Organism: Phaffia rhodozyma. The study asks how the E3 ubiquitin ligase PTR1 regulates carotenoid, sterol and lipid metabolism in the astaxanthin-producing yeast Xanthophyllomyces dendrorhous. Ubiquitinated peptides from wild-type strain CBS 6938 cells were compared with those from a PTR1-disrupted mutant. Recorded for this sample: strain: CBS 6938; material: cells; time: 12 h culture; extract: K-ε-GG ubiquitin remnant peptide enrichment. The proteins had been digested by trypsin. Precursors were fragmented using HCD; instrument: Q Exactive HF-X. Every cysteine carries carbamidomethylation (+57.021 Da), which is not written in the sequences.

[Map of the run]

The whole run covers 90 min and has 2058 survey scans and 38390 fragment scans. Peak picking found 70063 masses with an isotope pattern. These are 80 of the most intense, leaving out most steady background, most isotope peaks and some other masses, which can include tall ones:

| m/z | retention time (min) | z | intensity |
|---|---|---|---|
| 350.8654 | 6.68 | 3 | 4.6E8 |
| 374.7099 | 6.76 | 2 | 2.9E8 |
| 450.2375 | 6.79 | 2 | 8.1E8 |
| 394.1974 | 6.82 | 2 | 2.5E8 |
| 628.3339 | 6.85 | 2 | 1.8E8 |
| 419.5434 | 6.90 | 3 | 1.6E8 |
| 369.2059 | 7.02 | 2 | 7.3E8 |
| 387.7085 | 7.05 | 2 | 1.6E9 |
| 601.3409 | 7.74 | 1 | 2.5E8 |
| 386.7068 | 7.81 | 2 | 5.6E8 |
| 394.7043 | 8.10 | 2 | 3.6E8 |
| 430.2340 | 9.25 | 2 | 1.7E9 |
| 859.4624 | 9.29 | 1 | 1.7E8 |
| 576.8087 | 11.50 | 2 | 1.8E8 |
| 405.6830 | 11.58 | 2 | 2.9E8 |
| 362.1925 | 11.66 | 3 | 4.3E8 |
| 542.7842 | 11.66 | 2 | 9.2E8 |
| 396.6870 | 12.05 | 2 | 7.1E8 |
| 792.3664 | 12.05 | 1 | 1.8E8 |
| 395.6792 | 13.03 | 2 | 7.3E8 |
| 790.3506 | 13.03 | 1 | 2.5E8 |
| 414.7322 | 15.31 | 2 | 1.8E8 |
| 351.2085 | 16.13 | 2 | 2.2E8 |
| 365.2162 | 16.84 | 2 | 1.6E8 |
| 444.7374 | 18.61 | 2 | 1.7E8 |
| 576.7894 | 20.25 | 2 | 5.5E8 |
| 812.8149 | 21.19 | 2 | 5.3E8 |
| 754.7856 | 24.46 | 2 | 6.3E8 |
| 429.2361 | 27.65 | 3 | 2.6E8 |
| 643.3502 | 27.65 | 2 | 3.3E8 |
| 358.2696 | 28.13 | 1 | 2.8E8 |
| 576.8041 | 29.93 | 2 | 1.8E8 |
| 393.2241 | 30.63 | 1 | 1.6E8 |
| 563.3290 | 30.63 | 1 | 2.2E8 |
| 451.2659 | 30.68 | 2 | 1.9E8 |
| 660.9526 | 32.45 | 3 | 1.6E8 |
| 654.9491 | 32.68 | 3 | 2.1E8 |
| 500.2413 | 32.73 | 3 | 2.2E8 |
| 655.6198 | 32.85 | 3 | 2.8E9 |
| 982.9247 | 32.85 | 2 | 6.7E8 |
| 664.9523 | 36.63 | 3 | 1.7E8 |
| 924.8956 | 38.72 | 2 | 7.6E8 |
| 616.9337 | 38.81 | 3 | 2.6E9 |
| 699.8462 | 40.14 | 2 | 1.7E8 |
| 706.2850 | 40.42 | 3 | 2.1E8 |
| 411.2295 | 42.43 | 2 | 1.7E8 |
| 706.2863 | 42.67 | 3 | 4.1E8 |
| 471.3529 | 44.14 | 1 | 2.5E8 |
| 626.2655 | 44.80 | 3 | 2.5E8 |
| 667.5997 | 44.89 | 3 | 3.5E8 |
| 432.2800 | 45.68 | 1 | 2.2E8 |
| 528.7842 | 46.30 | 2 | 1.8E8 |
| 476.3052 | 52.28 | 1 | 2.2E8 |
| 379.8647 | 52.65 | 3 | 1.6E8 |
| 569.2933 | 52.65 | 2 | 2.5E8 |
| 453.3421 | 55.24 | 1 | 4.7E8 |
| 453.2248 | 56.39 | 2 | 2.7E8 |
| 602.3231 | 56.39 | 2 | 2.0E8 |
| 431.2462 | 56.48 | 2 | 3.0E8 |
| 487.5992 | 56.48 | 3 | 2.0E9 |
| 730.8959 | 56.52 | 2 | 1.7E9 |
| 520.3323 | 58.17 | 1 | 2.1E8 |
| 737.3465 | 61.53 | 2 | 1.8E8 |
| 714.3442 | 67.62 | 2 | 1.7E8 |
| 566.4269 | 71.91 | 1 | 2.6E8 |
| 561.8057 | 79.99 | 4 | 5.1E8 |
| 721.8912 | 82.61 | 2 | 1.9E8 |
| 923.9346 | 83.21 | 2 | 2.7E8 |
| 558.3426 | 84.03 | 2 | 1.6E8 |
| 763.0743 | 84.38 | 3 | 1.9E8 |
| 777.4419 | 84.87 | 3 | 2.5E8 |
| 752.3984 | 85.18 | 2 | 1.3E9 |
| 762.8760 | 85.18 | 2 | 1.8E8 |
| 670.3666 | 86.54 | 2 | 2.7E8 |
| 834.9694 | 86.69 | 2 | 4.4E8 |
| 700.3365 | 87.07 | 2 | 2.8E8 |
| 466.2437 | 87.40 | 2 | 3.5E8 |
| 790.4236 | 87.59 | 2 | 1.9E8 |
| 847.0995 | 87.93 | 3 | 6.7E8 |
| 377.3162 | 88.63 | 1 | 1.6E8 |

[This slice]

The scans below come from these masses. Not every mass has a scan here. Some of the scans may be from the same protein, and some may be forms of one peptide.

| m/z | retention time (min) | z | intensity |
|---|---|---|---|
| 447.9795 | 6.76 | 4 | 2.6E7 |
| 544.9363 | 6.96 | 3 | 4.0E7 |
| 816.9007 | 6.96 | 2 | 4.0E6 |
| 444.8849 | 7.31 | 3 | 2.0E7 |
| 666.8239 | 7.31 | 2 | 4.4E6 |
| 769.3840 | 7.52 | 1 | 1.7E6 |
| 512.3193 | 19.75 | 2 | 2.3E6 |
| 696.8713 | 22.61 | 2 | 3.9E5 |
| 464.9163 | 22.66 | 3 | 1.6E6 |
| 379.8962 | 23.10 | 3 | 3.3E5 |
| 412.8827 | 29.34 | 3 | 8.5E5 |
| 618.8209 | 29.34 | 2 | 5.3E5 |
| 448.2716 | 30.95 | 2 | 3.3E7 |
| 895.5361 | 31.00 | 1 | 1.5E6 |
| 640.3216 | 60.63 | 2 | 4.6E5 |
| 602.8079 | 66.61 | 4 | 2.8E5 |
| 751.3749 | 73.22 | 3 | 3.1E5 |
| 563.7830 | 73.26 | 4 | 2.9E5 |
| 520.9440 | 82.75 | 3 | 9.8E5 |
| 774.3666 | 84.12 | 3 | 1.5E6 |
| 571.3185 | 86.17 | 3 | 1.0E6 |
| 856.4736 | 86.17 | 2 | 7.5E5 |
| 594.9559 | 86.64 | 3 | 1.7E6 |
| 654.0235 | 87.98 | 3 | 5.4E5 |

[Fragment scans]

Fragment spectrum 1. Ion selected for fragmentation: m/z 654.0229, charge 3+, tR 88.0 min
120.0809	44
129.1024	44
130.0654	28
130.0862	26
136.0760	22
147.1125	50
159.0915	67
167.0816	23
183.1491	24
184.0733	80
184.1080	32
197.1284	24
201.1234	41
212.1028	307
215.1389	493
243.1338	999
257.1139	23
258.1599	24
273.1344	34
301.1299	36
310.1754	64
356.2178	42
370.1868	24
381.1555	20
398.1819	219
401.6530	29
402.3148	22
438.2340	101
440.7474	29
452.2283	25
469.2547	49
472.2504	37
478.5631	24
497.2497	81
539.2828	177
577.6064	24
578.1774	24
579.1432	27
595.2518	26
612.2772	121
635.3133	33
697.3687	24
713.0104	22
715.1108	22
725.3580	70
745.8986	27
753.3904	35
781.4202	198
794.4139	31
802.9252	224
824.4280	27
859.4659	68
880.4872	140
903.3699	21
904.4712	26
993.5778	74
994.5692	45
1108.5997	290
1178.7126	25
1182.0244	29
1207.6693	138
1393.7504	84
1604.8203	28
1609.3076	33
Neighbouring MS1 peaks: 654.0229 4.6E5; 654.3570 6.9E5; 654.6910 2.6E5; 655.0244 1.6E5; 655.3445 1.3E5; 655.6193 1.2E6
Likeliest peptide: LEIPNWVDIVK[+114.0429]TGAYK [99%]
Protein: 40s ribosomal protein s19 (A0A0F7SGS6, Phaffia rhodozyma)
Labelled peaks: y1 147.1125 | y2 310.1754 | y4 438.2340 | y5 539.2828 | y6 781.4202 | y7 880.4872 | y7^2 440.7474 | y8 993.5778 | y9 1108.5997 | y10 1207.6693 | y11 1393.7504 | y13^2 802.9252 | y14^2 859.4659 | b2 243.1338 | b3 356.2178 | b6 753.3904 | y1-H2O 129.1024 | y1-NH3 130.0862 | y13-NH3^2 794.4139 | a2 215.1389 | int PN-CO 184.1080 | int PN 212.1028 | int NW-CO 273.1344 | int NW 301.1299 | int PNW 398.1819 | int K[+114.0429]TGA 472.2504 | int PNWV 497.2497 | int PNWVD 612.2772 | int PNWVDI 725.3580 | imm. Y 136.0760 | imm. W 159.0915

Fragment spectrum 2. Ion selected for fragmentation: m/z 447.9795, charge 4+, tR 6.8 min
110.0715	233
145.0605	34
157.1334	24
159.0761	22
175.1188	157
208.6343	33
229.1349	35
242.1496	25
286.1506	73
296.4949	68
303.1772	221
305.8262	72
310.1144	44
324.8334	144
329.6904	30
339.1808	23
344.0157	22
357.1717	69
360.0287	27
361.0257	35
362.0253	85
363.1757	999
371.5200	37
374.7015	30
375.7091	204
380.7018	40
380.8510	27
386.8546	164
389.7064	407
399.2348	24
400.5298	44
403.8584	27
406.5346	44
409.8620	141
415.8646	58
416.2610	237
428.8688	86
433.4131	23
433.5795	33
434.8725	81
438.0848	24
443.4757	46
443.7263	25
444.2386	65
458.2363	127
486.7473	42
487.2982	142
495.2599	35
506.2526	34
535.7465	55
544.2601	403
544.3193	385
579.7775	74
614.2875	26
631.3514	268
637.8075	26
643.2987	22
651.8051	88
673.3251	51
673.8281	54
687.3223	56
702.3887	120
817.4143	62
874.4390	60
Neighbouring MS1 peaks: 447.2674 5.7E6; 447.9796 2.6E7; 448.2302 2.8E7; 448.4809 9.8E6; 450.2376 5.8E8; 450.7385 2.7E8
Likeliest peptide: RGSRPSHHGDASGAIQR [99%]
Protein: 40s ribosomal protein s19 (A0A0F7SGS6, Phaffia rhodozyma)
Labelled peaks: y1 175.1188 | y2 303.1772 | y3 416.2610 | y3^2 208.6343 | y4 487.2982 | y5 544.3193 | y6 631.3514 | y7 702.3887 | y8 817.4143 | y9 874.4390 | y10^2 506.2526 | b4^2 229.1349 | b7^2 389.7064 | b8^2 458.2363 | b8^3 305.8262 | b9^2 486.7473 | b9^3 324.8334 | b10^2 544.2601 | b10^3 363.1757 | b11^2 579.7775 | b11^3 386.8546 | b12^3 415.8646 | b13^2 651.8051 | b13^3 434.8725 | b14^2 687.3223 | y2-NH3 286.1506 | y3-NH3 399.2348 | b7-H2O^2 380.7018 | b10-NH3^2 535.7465 | b12-H2O^2 614.2875 | precursor-H2O^4 443.4757 | precursor-NH3^4 443.7263 | int GS 145.0605 | int AS 159.0761 | int IQ 242.1496 | int HGD 310.1144 | imm. H 110.0715

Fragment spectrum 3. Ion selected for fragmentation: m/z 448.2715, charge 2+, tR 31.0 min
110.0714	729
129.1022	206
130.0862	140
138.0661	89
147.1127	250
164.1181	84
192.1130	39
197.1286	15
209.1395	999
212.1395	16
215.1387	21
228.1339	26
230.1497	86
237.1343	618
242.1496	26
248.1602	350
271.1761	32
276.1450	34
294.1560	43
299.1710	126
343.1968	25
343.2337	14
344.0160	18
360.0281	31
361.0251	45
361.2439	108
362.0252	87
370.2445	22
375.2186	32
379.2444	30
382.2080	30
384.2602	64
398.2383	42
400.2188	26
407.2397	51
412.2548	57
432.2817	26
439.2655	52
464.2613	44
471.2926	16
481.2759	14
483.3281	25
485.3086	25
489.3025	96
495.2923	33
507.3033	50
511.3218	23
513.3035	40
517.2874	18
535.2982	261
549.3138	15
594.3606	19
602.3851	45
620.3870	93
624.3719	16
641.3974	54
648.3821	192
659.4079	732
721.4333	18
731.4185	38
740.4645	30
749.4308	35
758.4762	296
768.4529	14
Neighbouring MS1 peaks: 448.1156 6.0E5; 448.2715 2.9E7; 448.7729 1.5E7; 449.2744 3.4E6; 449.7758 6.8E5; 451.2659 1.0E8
Likeliest peptide: HVGIGALTK [99%]
Protein: 40s ribosomal protein s19 (A0A0F7SGS6, Phaffia rhodozyma)
Labelled peaks: y1 147.1127 | y2 248.1602 | y3 361.2439 | y4 432.2817 | y5 489.3025 | y6 602.3851 | y7 659.4079 | y8 758.4762 | b2 237.1343 | b3 294.1560 | b4 407.2397 | b5 464.2613 | b6 535.2982 | b7 648.3821 | b8 749.4308 | b8^2 375.2186 | y1-H2O 129.1022 | y1-NH3 130.0862 | y2-H2O 230.1497 | y3-H2O 343.2337 | y5-H2O 471.2926 | y7-H2O 641.3974 | y8-H2O 740.4645 | b3-H2O 276.1450 | b6-H2O 517.2874 | b8-H2O 731.4185 | a2 209.1395 | a4 379.2444 | a6 507.3033 | a7 620.3870 | a8 721.4333 | precursor-H2O^2 439.2655 | int LT-H2O 197.1286 | int LT 215.1387 | int GIG 228.1339 | int IGA 242.1496 | int GIGA 299.1710 | int GALT 343.1968 | imm. H 110.0714

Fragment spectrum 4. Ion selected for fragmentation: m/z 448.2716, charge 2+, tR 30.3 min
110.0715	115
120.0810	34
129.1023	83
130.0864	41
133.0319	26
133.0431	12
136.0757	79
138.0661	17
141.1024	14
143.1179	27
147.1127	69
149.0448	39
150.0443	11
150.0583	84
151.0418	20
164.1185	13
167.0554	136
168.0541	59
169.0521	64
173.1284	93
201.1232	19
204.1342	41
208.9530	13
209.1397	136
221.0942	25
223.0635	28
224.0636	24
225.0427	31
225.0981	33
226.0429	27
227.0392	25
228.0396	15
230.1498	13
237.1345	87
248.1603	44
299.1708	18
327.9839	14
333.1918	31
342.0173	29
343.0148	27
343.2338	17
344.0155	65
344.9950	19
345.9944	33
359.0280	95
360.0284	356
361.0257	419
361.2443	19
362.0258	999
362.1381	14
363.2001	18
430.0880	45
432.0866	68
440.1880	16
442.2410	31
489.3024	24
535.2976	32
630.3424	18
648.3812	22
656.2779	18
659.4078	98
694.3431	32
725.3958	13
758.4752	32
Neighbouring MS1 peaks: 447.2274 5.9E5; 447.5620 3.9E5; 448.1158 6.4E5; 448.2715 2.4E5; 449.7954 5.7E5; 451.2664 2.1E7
The same precursor as scan 3. Recurring here: that scan's b6, b7, y1, y2, y3, y5, y7 and y8.
Likeliest peptide: HVGIGALTK [99%]
Protein: 40s ribosomal protein s19 (A0A0F7SGS6, Phaffia rhodozyma)
Labelled peaks: y1 147.1127 | y2 248.1603 | y3 361.2443 | y5 489.3024 | y7 659.4078 | y8 758.4752 | b2 237.1345 | b6 535.2976 | b7 648.3812 | y1-H2O 129.1023 | y1-NH3 130.0864 | y2-H2O 230.1498 | y3-H2O 343.2338 | a2 209.1397 | imm. H 110.0715

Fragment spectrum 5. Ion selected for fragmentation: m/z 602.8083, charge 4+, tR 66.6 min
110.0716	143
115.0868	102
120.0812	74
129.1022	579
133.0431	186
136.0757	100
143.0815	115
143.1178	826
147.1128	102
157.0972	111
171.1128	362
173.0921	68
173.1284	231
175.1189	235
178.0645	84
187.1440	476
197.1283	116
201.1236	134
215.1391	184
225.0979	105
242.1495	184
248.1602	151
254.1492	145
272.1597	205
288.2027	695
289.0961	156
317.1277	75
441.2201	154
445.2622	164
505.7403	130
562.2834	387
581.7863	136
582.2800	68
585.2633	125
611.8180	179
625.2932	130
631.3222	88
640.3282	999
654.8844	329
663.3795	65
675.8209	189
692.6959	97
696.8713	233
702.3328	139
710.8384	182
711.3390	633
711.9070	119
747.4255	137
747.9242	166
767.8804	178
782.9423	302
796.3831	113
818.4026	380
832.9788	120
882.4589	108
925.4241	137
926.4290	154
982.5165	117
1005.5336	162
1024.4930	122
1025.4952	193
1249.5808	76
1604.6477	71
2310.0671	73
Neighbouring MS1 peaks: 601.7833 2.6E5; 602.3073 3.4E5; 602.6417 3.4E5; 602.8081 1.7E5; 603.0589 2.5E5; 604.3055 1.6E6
Likeliest peptide: GVCQSLEK[+114.0429]IGVLESHPDGGRR [99%]
Protein: 40s ribosomal protein s19 (A0A0F7SGS6, Phaffia rhodozyma)
Labelled peaks: y1 175.1189 | y4 445.2622 | y8^2 441.2201 | y9^2 505.7403 | y10^2 562.2834 | y11^2 611.8180 | y12^2 640.3282 | y13^2 696.8713 | y15^2 882.4589 | y17^2 982.5165 | b2 157.0972 | b3 317.1277 | y12-H2O^2 631.3222 | a2 129.1022 | imm. H 110.0716 | imm. C(cam) 133.0431
Apparently also in the isolation window: GITIATSHVEYETDLR [z=3] - b2 171.1128 | b3 272.1597 | y2 288.2027 | y6 796.3831 | y7 925.4241 | y8 1024.4930

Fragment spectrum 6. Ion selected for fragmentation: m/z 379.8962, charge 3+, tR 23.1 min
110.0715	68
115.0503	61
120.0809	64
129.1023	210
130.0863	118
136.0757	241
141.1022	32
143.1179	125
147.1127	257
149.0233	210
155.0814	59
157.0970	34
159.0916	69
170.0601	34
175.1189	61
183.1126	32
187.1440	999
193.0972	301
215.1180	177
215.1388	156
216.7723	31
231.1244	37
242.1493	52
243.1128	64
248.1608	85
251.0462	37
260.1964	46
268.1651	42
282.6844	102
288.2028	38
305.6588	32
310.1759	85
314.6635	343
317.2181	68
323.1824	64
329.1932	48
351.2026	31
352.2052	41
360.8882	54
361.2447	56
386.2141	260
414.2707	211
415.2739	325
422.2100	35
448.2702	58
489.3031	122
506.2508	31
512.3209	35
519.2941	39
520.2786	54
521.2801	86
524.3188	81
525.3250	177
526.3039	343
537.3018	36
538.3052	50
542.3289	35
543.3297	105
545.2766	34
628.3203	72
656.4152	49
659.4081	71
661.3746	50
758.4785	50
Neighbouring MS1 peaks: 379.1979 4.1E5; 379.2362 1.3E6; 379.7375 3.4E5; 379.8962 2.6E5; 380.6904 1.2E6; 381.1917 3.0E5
Compared with scan 4, this peptide measures about 242.14 Da heavier. Recurring here: scan 4's y1, y2, y3, y5, y7 and y8.
Likeliest peptide: K[+114.0429]HVGIGALTK [99%]
Protein: 40s ribosomal protein s19 (A0A0F7SGS6, Phaffia rhodozyma)
Labelled peaks: y1 147.1127 | y2 248.1608 | y3 361.2447 | y5 489.3031 | y7 659.4081 | y8 758.4785 | y9^2 448.2702 | y1-H2O 129.1023 | y1-NH3 130.0863 | y4-H2O 414.2707 | a2 352.2052 | imm. H 110.0715

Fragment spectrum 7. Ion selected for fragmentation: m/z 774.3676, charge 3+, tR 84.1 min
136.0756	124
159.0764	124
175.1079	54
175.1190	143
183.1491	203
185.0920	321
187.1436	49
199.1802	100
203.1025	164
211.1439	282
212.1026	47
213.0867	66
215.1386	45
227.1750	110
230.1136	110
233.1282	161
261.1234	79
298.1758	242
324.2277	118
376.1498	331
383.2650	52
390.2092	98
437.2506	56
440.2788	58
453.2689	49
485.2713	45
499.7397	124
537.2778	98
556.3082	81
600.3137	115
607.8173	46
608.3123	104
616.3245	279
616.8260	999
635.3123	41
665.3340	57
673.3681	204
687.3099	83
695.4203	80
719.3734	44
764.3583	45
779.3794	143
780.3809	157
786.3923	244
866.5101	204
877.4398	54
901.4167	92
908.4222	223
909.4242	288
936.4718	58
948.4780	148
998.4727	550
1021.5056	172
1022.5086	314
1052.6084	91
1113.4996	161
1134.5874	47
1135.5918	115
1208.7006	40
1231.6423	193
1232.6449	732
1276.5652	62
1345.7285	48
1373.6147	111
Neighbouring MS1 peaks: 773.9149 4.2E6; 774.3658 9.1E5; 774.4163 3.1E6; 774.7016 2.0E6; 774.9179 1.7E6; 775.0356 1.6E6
Likeliest peptide: TGAYK[+114.0429]ELAPYDPDWYYVR [99%]
Protein: 40s ribosomal protein s19 (A0A0F7SGS6, Phaffia rhodozyma)
Labelled peaks: y1 175.1190 | y3 437.2506 | y4 600.3137 | y5 786.3923 | y6 901.4167 | y7 998.4727 | y7^2 499.7397 | y8 1113.4996 | y9 1276.5652 | y10 1373.6147 | y10^2 687.3099 | y12^2 779.3794 | b2 159.0764 | b3 230.1136 | b5 635.3123 | b6 764.3583 | b7 877.4398 | b8 948.4780 | b3-H2O 212.1026 | int PYD 376.1498 | int K[+114.0429]EL 485.2713 | int K[+114.0429]ELA 556.3082 | imm. Y 136.0756
Apparently also in the isolation window: TTLPLLENQFSQR [z=2] - b2 203.1025 | y3 390.2092 | y4 537.2778 | y5 665.3340 | y7 908.4222 | y8 1021.5056 | y9 1134.5874 | y10 1231.6423

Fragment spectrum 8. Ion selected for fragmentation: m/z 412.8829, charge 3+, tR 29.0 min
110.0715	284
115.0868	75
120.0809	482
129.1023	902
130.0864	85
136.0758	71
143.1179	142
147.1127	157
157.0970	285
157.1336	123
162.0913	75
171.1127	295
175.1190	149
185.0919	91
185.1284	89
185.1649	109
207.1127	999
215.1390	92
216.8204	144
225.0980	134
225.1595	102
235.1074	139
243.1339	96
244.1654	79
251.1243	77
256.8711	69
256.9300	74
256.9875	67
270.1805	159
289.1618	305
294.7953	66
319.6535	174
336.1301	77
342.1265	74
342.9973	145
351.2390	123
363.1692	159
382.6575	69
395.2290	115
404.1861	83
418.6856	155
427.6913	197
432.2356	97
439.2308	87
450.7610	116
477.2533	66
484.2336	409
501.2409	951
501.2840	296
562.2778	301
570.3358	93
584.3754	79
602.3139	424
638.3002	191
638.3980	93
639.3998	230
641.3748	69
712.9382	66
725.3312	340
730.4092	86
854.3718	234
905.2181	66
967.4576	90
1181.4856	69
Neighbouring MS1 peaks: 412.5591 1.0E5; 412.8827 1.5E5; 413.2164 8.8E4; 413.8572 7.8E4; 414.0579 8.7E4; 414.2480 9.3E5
Likeliest peptide: IGVLESHPDGGR [99%]
Protein: 40s ribosomal protein s19 (A0A0F7SGS6, Phaffia rhodozyma)
Labelled peaks: y1 175.1190 | y3 289.1618 | y4 404.1861 | y5 501.2409 | y5^2 251.1243 | y6 638.3002 | y6^2 319.6535 | y7 725.3312 | y7^2 363.1692 | y8 854.3718 | y8^2 427.6913 | y9 967.4576 | y9^2 484.2336 | y11^2 562.2778 | b2 171.1127 | b3 270.1805 | y8-H2O^2 418.6856 | a2 143.1179 | imm. H 110.0715

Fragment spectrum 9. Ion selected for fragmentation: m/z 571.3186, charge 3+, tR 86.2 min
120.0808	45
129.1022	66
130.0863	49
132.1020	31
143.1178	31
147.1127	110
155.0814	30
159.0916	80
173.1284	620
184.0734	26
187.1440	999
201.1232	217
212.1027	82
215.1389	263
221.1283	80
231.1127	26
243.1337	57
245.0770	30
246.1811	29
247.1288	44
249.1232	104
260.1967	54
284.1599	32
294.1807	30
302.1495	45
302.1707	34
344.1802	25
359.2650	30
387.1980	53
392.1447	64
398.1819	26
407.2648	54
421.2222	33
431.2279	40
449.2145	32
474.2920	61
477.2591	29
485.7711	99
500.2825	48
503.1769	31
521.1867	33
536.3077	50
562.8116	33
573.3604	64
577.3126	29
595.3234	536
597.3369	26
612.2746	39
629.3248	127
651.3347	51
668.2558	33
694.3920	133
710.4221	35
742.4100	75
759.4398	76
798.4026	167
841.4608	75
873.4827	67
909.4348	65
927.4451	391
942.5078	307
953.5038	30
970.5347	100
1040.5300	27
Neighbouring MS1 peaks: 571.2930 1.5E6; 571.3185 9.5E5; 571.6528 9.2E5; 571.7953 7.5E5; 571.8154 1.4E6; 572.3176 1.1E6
Likeliest peptide: SGK[+114.0429]LEIPNWVDIVK [99%]
Protein: 40s ribosomal protein s19 (A0A0F7SGS6, Phaffia rhodozyma)
Labelled peaks: y1 147.1127 | y2 246.1811 | y3 359.2650 | y4 474.2920 | y5 573.3604 | y6 759.4398 | y7 873.4827 | y8 970.5347 | y8^2 485.7711 | b3 387.1980 | b4 500.2825 | b5 629.3248 | b6 742.4100 | b8 953.5038 | b8^2 477.2591 | y1-H2O 129.1022 | y1-NH3 130.0863 | imm. W 159.0916
Apparently also in the isolation window: TLEFDEFLK [z=2] - b2 215.1389 | y2 260.1967 | b3 344.1802 | y3 407.2648 | y4 536.3077 | y5 651.3347 | y6 798.4026 | y7 927.4451 | y8 1040.5300

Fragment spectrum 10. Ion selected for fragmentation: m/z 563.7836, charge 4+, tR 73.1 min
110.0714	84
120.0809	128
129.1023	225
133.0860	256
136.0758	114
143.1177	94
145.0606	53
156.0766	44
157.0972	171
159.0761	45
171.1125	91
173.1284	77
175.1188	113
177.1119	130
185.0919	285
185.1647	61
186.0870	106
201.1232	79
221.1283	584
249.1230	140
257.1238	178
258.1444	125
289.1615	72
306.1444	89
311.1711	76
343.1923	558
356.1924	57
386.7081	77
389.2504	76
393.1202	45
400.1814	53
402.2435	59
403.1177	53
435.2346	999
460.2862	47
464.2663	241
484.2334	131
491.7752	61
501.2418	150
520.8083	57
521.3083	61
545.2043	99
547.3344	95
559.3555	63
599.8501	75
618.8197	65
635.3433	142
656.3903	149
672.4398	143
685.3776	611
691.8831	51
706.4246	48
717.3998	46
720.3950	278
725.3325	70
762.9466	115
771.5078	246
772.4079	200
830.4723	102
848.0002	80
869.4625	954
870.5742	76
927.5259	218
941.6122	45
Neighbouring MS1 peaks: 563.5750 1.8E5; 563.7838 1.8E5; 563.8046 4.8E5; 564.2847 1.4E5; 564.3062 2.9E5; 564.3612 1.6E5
Compared with scan 5, the neutral mass is about 156.10 Da lighter. Shared peaks include scan 5's b2 and y1. Shifted by that mass, divided by the ion's charge: scan 5's y4 to 289.1615 (y3 here), y10^2 to 484.2334 (y9^2 here), y13^2 to 618.8197 (y12^2 here).
Likeliest peptide: GVCQSLEK[+114.0429]IGVLESHPDGGR [90%]
Protein: 40s ribosomal protein s19 (A0A0F7SGS6, Phaffia rhodozyma)
Labelled peaks: y1 175.1188 | y3 289.1615 | y5 501.2418 | y7 725.3325 | y9^2 484.2334 | y12^2 618.8197 | b2 157.0972 | a2 129.1023 | imm. H 110.0714
Apparently also in the isolation window: ANAVVLVATIR [z=2] - b2 186.0870 | b3 257.1238 | b4 356.1924 | y3 389.2504 | y4 460.2862 | y5 559.3555 | y6 672.4398 | y7 771.5078 | y8 870.5742 | y9 941.6122

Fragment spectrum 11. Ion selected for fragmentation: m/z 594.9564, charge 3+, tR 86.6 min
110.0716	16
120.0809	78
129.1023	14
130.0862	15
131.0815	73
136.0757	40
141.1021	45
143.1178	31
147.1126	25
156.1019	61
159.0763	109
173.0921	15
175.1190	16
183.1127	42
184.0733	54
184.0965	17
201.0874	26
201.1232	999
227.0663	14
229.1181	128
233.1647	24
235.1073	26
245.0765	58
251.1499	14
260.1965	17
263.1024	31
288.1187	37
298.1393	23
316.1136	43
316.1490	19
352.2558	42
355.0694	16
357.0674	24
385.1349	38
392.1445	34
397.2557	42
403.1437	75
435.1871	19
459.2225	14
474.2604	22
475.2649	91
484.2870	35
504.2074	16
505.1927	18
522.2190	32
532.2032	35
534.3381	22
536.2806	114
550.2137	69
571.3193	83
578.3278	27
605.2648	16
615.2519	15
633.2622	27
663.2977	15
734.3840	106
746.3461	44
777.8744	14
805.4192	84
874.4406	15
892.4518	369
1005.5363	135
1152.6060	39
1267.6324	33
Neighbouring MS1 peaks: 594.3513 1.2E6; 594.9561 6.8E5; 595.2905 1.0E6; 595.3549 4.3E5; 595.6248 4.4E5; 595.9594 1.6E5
Likeliest peptide: DISAEDFISAYSSHLK [99%]
Protein: 40s ribosomal protein s19 (A0A0F7SGS6, Phaffia rhodozyma)
Labelled peaks: y1 147.1126 | y2 260.1965 | y3 397.2557 | y4 484.2870 | y5 571.3193 | y6 734.3840 | y7 805.4192 | y8 892.4518 | y9 1005.5363 | y10 1152.6060 | y11 1267.6324 | y14^2 777.8744 | b2 229.1181 | b3 316.1490 | y1-H2O 129.1023 | y1-NH3 130.0862 | y8-H2O 874.4406 | b3-H2O 298.1393 | a2 201.1232 | int SA-CO 131.0815 | int SA 159.0763 | int AE-CO 173.0921 | int AE 201.0874 | int ED-H2O 227.0663 | int AY 235.1073 | int ED 245.0765 | int HL 251.1499 | int DF 263.1024 | int SAE 288.1187 | int AED 316.1136 | int EDF 392.1445 | int SAED 403.1437 | imm. H 110.0716 | imm. F 120.0809 | imm. Y 136.0757

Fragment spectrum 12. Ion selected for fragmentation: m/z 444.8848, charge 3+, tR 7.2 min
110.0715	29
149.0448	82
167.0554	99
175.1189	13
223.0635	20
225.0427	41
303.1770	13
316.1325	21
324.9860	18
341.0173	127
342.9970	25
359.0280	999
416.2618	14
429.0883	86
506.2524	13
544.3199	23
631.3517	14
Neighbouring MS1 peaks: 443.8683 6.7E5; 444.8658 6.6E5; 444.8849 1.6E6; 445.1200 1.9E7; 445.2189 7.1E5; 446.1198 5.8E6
Compared with scan 2, the neutral mass is about 456.26 Da lighter. Shared peaks include that scan's y1, y2, y3, y5, y6 and y10^2. Moved by the same mass, divided by the ion's charge: that scan's b10^2 to 316.1325 (b6^2 here).
Likeliest peptide: PSHHGDASGAIQR [90%]
Protein: 40s ribosomal protein s19 (A0A0F7SGS6, Phaffia rhodozyma)
Labelled peaks: y1 175.1189 | y2 303.1770 | y3 416.2618 | y5 544.3199 | y6 631.3517 | y10^2 506.2524 | b6^2 316.1325 | imm. H 110.0715

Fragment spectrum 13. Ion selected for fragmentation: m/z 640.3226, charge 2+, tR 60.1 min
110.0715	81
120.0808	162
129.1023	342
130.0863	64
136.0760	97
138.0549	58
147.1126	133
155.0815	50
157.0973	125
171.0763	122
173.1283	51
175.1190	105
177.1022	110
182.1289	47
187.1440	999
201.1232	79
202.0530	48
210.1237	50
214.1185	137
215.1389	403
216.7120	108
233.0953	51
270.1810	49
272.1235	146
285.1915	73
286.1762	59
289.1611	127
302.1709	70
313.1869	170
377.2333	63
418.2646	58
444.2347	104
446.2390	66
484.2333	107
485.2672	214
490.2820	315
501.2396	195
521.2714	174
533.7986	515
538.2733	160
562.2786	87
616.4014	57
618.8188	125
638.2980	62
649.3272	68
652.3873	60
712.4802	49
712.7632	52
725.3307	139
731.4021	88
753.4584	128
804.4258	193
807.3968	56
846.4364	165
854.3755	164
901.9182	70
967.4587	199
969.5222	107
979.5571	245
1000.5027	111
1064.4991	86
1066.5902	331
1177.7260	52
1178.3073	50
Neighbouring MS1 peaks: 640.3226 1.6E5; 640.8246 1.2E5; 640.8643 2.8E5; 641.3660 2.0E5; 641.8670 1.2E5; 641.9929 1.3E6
Against scan 8, the neutral mass is about 43.00 Da heavier. The peaks in common include scan 8's y3, y5, y6, y7, y8, y9, y9^2 and y11^2. Moved by the same mass: that scan's b2 to 214.1185, b3 to 313.1869.
Likeliest peptide: [+43.0058]-IGVLESHPDGGR [85%] or something else [15%]
Protein: 40s ribosomal protein s19 (A0A0F7SGS6, Phaffia rhodozyma)
Labelled peaks: y1 175.1190 | y3 289.1611 | y5 501.2396 | y6 638.2980 | y7 725.3307 | y8 854.3755 | y9 967.4587 | y9^2 484.2333 | y11^2 562.2786 | b1 157.0973 | b2 214.1185 | b3 313.1869 | a1 129.1023 | a3 285.1915 | int GVL 270.1810 | imm. H 110.0715

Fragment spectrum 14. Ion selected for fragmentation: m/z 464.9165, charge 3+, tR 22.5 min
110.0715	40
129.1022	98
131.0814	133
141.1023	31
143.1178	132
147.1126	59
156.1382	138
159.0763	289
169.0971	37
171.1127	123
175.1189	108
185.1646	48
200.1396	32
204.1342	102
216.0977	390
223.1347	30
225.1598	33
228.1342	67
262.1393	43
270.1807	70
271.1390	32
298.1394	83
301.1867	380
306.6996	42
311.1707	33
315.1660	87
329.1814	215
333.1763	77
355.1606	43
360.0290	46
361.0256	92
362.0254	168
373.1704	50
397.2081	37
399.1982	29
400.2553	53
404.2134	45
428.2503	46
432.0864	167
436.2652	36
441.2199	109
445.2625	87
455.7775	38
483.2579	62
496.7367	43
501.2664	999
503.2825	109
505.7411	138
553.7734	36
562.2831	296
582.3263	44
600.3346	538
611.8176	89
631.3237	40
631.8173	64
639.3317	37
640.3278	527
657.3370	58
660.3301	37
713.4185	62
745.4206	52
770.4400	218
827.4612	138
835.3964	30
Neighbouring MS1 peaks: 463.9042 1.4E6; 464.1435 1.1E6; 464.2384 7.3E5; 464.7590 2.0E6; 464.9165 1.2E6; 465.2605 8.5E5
Compared with scan 8, the neutral mass is about 156.10 Da heavier. Recurring here: scan 8's b2, b3 and y1. Shifted by that mass, divided by the ion's charge: that scan's y3 to 445.2625 (y4 here), y5 to 657.3370 (y6 here), y7^2 to 441.2199 (y8^2 here), y8^2 to 505.7411 (y9^2 here), y9^2 to 562.2831 (y10^2 here).
Likeliest peptide: IGVLESHPDGGRR [99%]
Protein: 40s ribosomal protein s19 (A0A0F7SGS6, Phaffia rhodozyma)
Labelled peaks: y1 175.1189 | y4 445.2625 | y4^2 223.1347 | y6 657.3370 | y8^2 441.2199 | y9^2 505.7411 | y10^2 562.2831 | y11^2 611.8176 | y12^2 640.3278 | b2 171.1127 | b3 270.1807 | y6-H2O 639.3317 | y9-H2O^2 496.7367 | y10-NH3^2 553.7734 | y12-H2O^2 631.3237 | y12-NH3^2 631.8173 | a2 143.1178 | imm. H 110.0715
Apparently also in the isolation window: TGGIVPAEGK [z=2] - y1 147.1126 | b2 159.0763 | y2 204.1342 | b3 216.0977 | b4 329.1814 | y3 333.1763 | y4 404.2134 | b5 428.2503 | y5 501.2664 | y6 600.3346 | y7 713.4185 | y8 770.4400 | y9 827.4612

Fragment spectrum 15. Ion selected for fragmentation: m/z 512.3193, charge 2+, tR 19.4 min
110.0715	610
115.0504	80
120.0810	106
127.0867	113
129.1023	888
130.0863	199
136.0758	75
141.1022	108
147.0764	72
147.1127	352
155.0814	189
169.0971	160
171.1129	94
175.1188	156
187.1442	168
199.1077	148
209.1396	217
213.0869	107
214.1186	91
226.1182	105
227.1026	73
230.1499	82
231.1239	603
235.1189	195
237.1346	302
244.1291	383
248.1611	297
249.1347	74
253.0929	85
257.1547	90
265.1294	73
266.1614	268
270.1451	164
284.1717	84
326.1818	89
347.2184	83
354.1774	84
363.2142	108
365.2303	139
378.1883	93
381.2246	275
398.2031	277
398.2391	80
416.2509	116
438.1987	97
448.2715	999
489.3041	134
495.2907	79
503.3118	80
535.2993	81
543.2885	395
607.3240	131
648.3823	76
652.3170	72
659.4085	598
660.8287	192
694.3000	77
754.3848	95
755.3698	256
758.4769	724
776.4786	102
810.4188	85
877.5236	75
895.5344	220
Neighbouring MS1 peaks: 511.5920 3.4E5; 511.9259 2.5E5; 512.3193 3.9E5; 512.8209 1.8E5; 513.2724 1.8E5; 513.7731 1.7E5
Compared with scan 6, the neutral mass is about 114.04 Da lighter. The peaks in common include that scan's y1, y2, y5, y7, y8 and y9^2.
Likeliest peptide: KHVGIGALTK [99%]
Protein: 40s ribosomal protein s19 (A0A0F7SGS6, Phaffia rhodozyma)
Labelled peaks: y1 147.1127 | y2 248.1611 | y5 489.3041 | y7 659.4085 | y8 758.4769 | y9 895.5344 | y9^2 448.2715 | b2 266.1614 | b3 365.2303 | b8 776.4786 | b9 877.5236 | y1-H2O 129.1023 | y1-NH3 130.0863 | y2-H2O 230.1499 | b2-NH3 249.1347 | b3-H2O 347.2184 | precursor-H2O^2 503.3118 | imm. H 110.0715
Apparently also in the isolation window: GGVNDAHKFPEPHK [z=3] - b2 115.0504 | b3 214.1186 | y2 284.1717 | y3 381.2246 | y5 607.3240 | y6 754.3848

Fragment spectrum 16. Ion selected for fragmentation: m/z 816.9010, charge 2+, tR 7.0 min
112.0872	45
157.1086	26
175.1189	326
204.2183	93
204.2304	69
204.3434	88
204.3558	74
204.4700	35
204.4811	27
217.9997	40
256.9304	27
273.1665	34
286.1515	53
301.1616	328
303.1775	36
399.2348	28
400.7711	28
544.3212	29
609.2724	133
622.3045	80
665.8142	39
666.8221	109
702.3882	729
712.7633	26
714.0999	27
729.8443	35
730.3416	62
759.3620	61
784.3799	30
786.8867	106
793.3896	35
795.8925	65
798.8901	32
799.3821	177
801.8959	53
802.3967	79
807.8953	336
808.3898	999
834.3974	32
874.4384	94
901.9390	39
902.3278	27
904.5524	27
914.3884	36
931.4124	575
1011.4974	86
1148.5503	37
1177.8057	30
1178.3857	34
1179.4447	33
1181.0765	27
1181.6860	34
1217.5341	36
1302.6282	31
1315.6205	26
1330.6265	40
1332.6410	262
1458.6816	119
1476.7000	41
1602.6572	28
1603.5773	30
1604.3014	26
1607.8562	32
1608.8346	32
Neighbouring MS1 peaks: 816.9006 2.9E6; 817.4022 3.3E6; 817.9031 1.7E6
Compared with scan 2, this peptide measures about 156.10 Da lighter. The peaks in common include that scan's y1, y2, y5, y7 and y9. Moved by the same mass, divided by the ion's charge: that scan's b14^2 to 609.2724 (b13^2 here).
Likeliest peptide: GSRPSHHGDASGAIQR [99%]
Protein: 40s ribosomal protein s19 (A0A0F7SGS6, Phaffia rhodozyma)
Labelled peaks: y1 175.1189 | y2 303.1775 | y5 544.3212 | y7 702.3882 | y9 874.4384 | y10 1011.4974 | y11 1148.5503 | y13 1332.6410 | y13^2 666.8221 | b3 301.1616 | b6 622.3045 | b7 759.3620 | b9 931.4124 | b13 1217.5341 | b13^2 609.2724 | b14 1330.6265 | b14^2 665.8142 | b15 1458.6816 | b15^2 729.8443 | y1-H2O 157.1086 | y2-NH3 286.1515 | y3-NH3 399.2348 | y13-NH3 1315.6205 | b9-NH3 914.3884 | a3 273.1665 | a14 1302.6282 | precursor-H2O^2 807.8953 | precursor-NH3^2 808.3898 | imm. R-NH3 112.0872

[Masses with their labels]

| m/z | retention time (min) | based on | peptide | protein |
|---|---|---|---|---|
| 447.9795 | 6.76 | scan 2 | RGSRPSHHGDASGAIQR | 40s ribosomal protein s19 (A0A0F7SGS6) |
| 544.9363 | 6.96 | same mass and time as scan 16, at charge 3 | GSRPSHHGDASGAIQR | 40s ribosomal protein s19 (A0A0F7SGS6) |
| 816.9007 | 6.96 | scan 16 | GSRPSHHGDASGAIQR | 40s ribosomal protein s19 (A0A0F7SGS6) |
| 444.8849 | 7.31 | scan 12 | PSHHGDASGAIQR | 40s ribosomal protein s19 (A0A0F7SGS6) |
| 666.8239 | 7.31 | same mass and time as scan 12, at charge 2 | PSHHGDASGAIQR | 40s ribosomal protein s19 (A0A0F7SGS6) |
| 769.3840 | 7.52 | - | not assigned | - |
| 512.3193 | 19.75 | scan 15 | KHVGIGALTK | 40s ribosomal protein s19 (A0A0F7SGS6) |
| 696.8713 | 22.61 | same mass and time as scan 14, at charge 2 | IGVLESHPDGGRR | 40s ribosomal protein s19 (A0A0F7SGS6) |
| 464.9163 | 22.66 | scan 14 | IGVLESHPDGGRR | 40s ribosomal protein s19 (A0A0F7SGS6) |
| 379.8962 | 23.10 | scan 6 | K[+114.0429]HVGIGALTK | 40s ribosomal protein s19 (A0A0F7SGS6) |
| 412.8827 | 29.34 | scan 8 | IGVLESHPDGGR | 40s ribosomal protein s19 (A0A0F7SGS6) |
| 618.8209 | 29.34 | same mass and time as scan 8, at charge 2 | IGVLESHPDGGR | 40s ribosomal protein s19 (A0A0F7SGS6) |
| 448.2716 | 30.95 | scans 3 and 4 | HVGIGALTK | 40s ribosomal protein s19 (A0A0F7SGS6) |
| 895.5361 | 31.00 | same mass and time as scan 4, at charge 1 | HVGIGALTK | 40s ribosomal protein s19 (A0A0F7SGS6) |
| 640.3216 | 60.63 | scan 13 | [+43.0058]-IGVLESHPDGGR | 40s ribosomal protein s19 (A0A0F7SGS6) |
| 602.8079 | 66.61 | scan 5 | GVCQSLEK[+114.0429]IGVLESHPDGGRR | 40s ribosomal protein s19 (A0A0F7SGS6) |
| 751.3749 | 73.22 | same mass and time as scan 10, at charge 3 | GVCQSLEK[+114.0429]IGVLESHPDGGR | 40s ribosomal protein s19 (A0A0F7SGS6) |
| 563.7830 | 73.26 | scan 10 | GVCQSLEK[+114.0429]IGVLESHPDGGR | 40s ribosomal protein s19 (A0A0F7SGS6) |
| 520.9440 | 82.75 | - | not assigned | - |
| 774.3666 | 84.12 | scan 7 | TGAYK[+114.0429]ELAPYDPDWYYVR | 40s ribosomal protein s19 (A0A0F7SGS6) |
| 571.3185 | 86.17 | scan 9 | SGK[+114.0429]LEIPNWVDIVK | 40s ribosomal protein s19 (A0A0F7SGS6) |
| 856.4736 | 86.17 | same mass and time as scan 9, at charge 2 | SGK[+114.0429]LEIPNWVDIVK | 40s ribosomal protein s19 (A0A0F7SGS6) |
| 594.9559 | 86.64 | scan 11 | DISAEDFISAYSSHLK | 40s ribosomal protein s19 (A0A0F7SGS6) |
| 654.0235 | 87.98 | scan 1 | LEIPNWVDIVK[+114.0429]TGAYK | 40s ribosomal protein s19 (A0A0F7SGS6) |

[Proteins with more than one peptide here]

- Scans 1, 2, 3, 4, 5, 6, 7, 8, 9, 10, 11, 12, 13, 14, 15 and 16: 13 peptides of 40s ribosomal protein s19 (A0A0F7SGS6, Phaffia rhodozyma). These scans cover residues 6-21, 23-54, 66-75 and 83-120 of its 165 residues.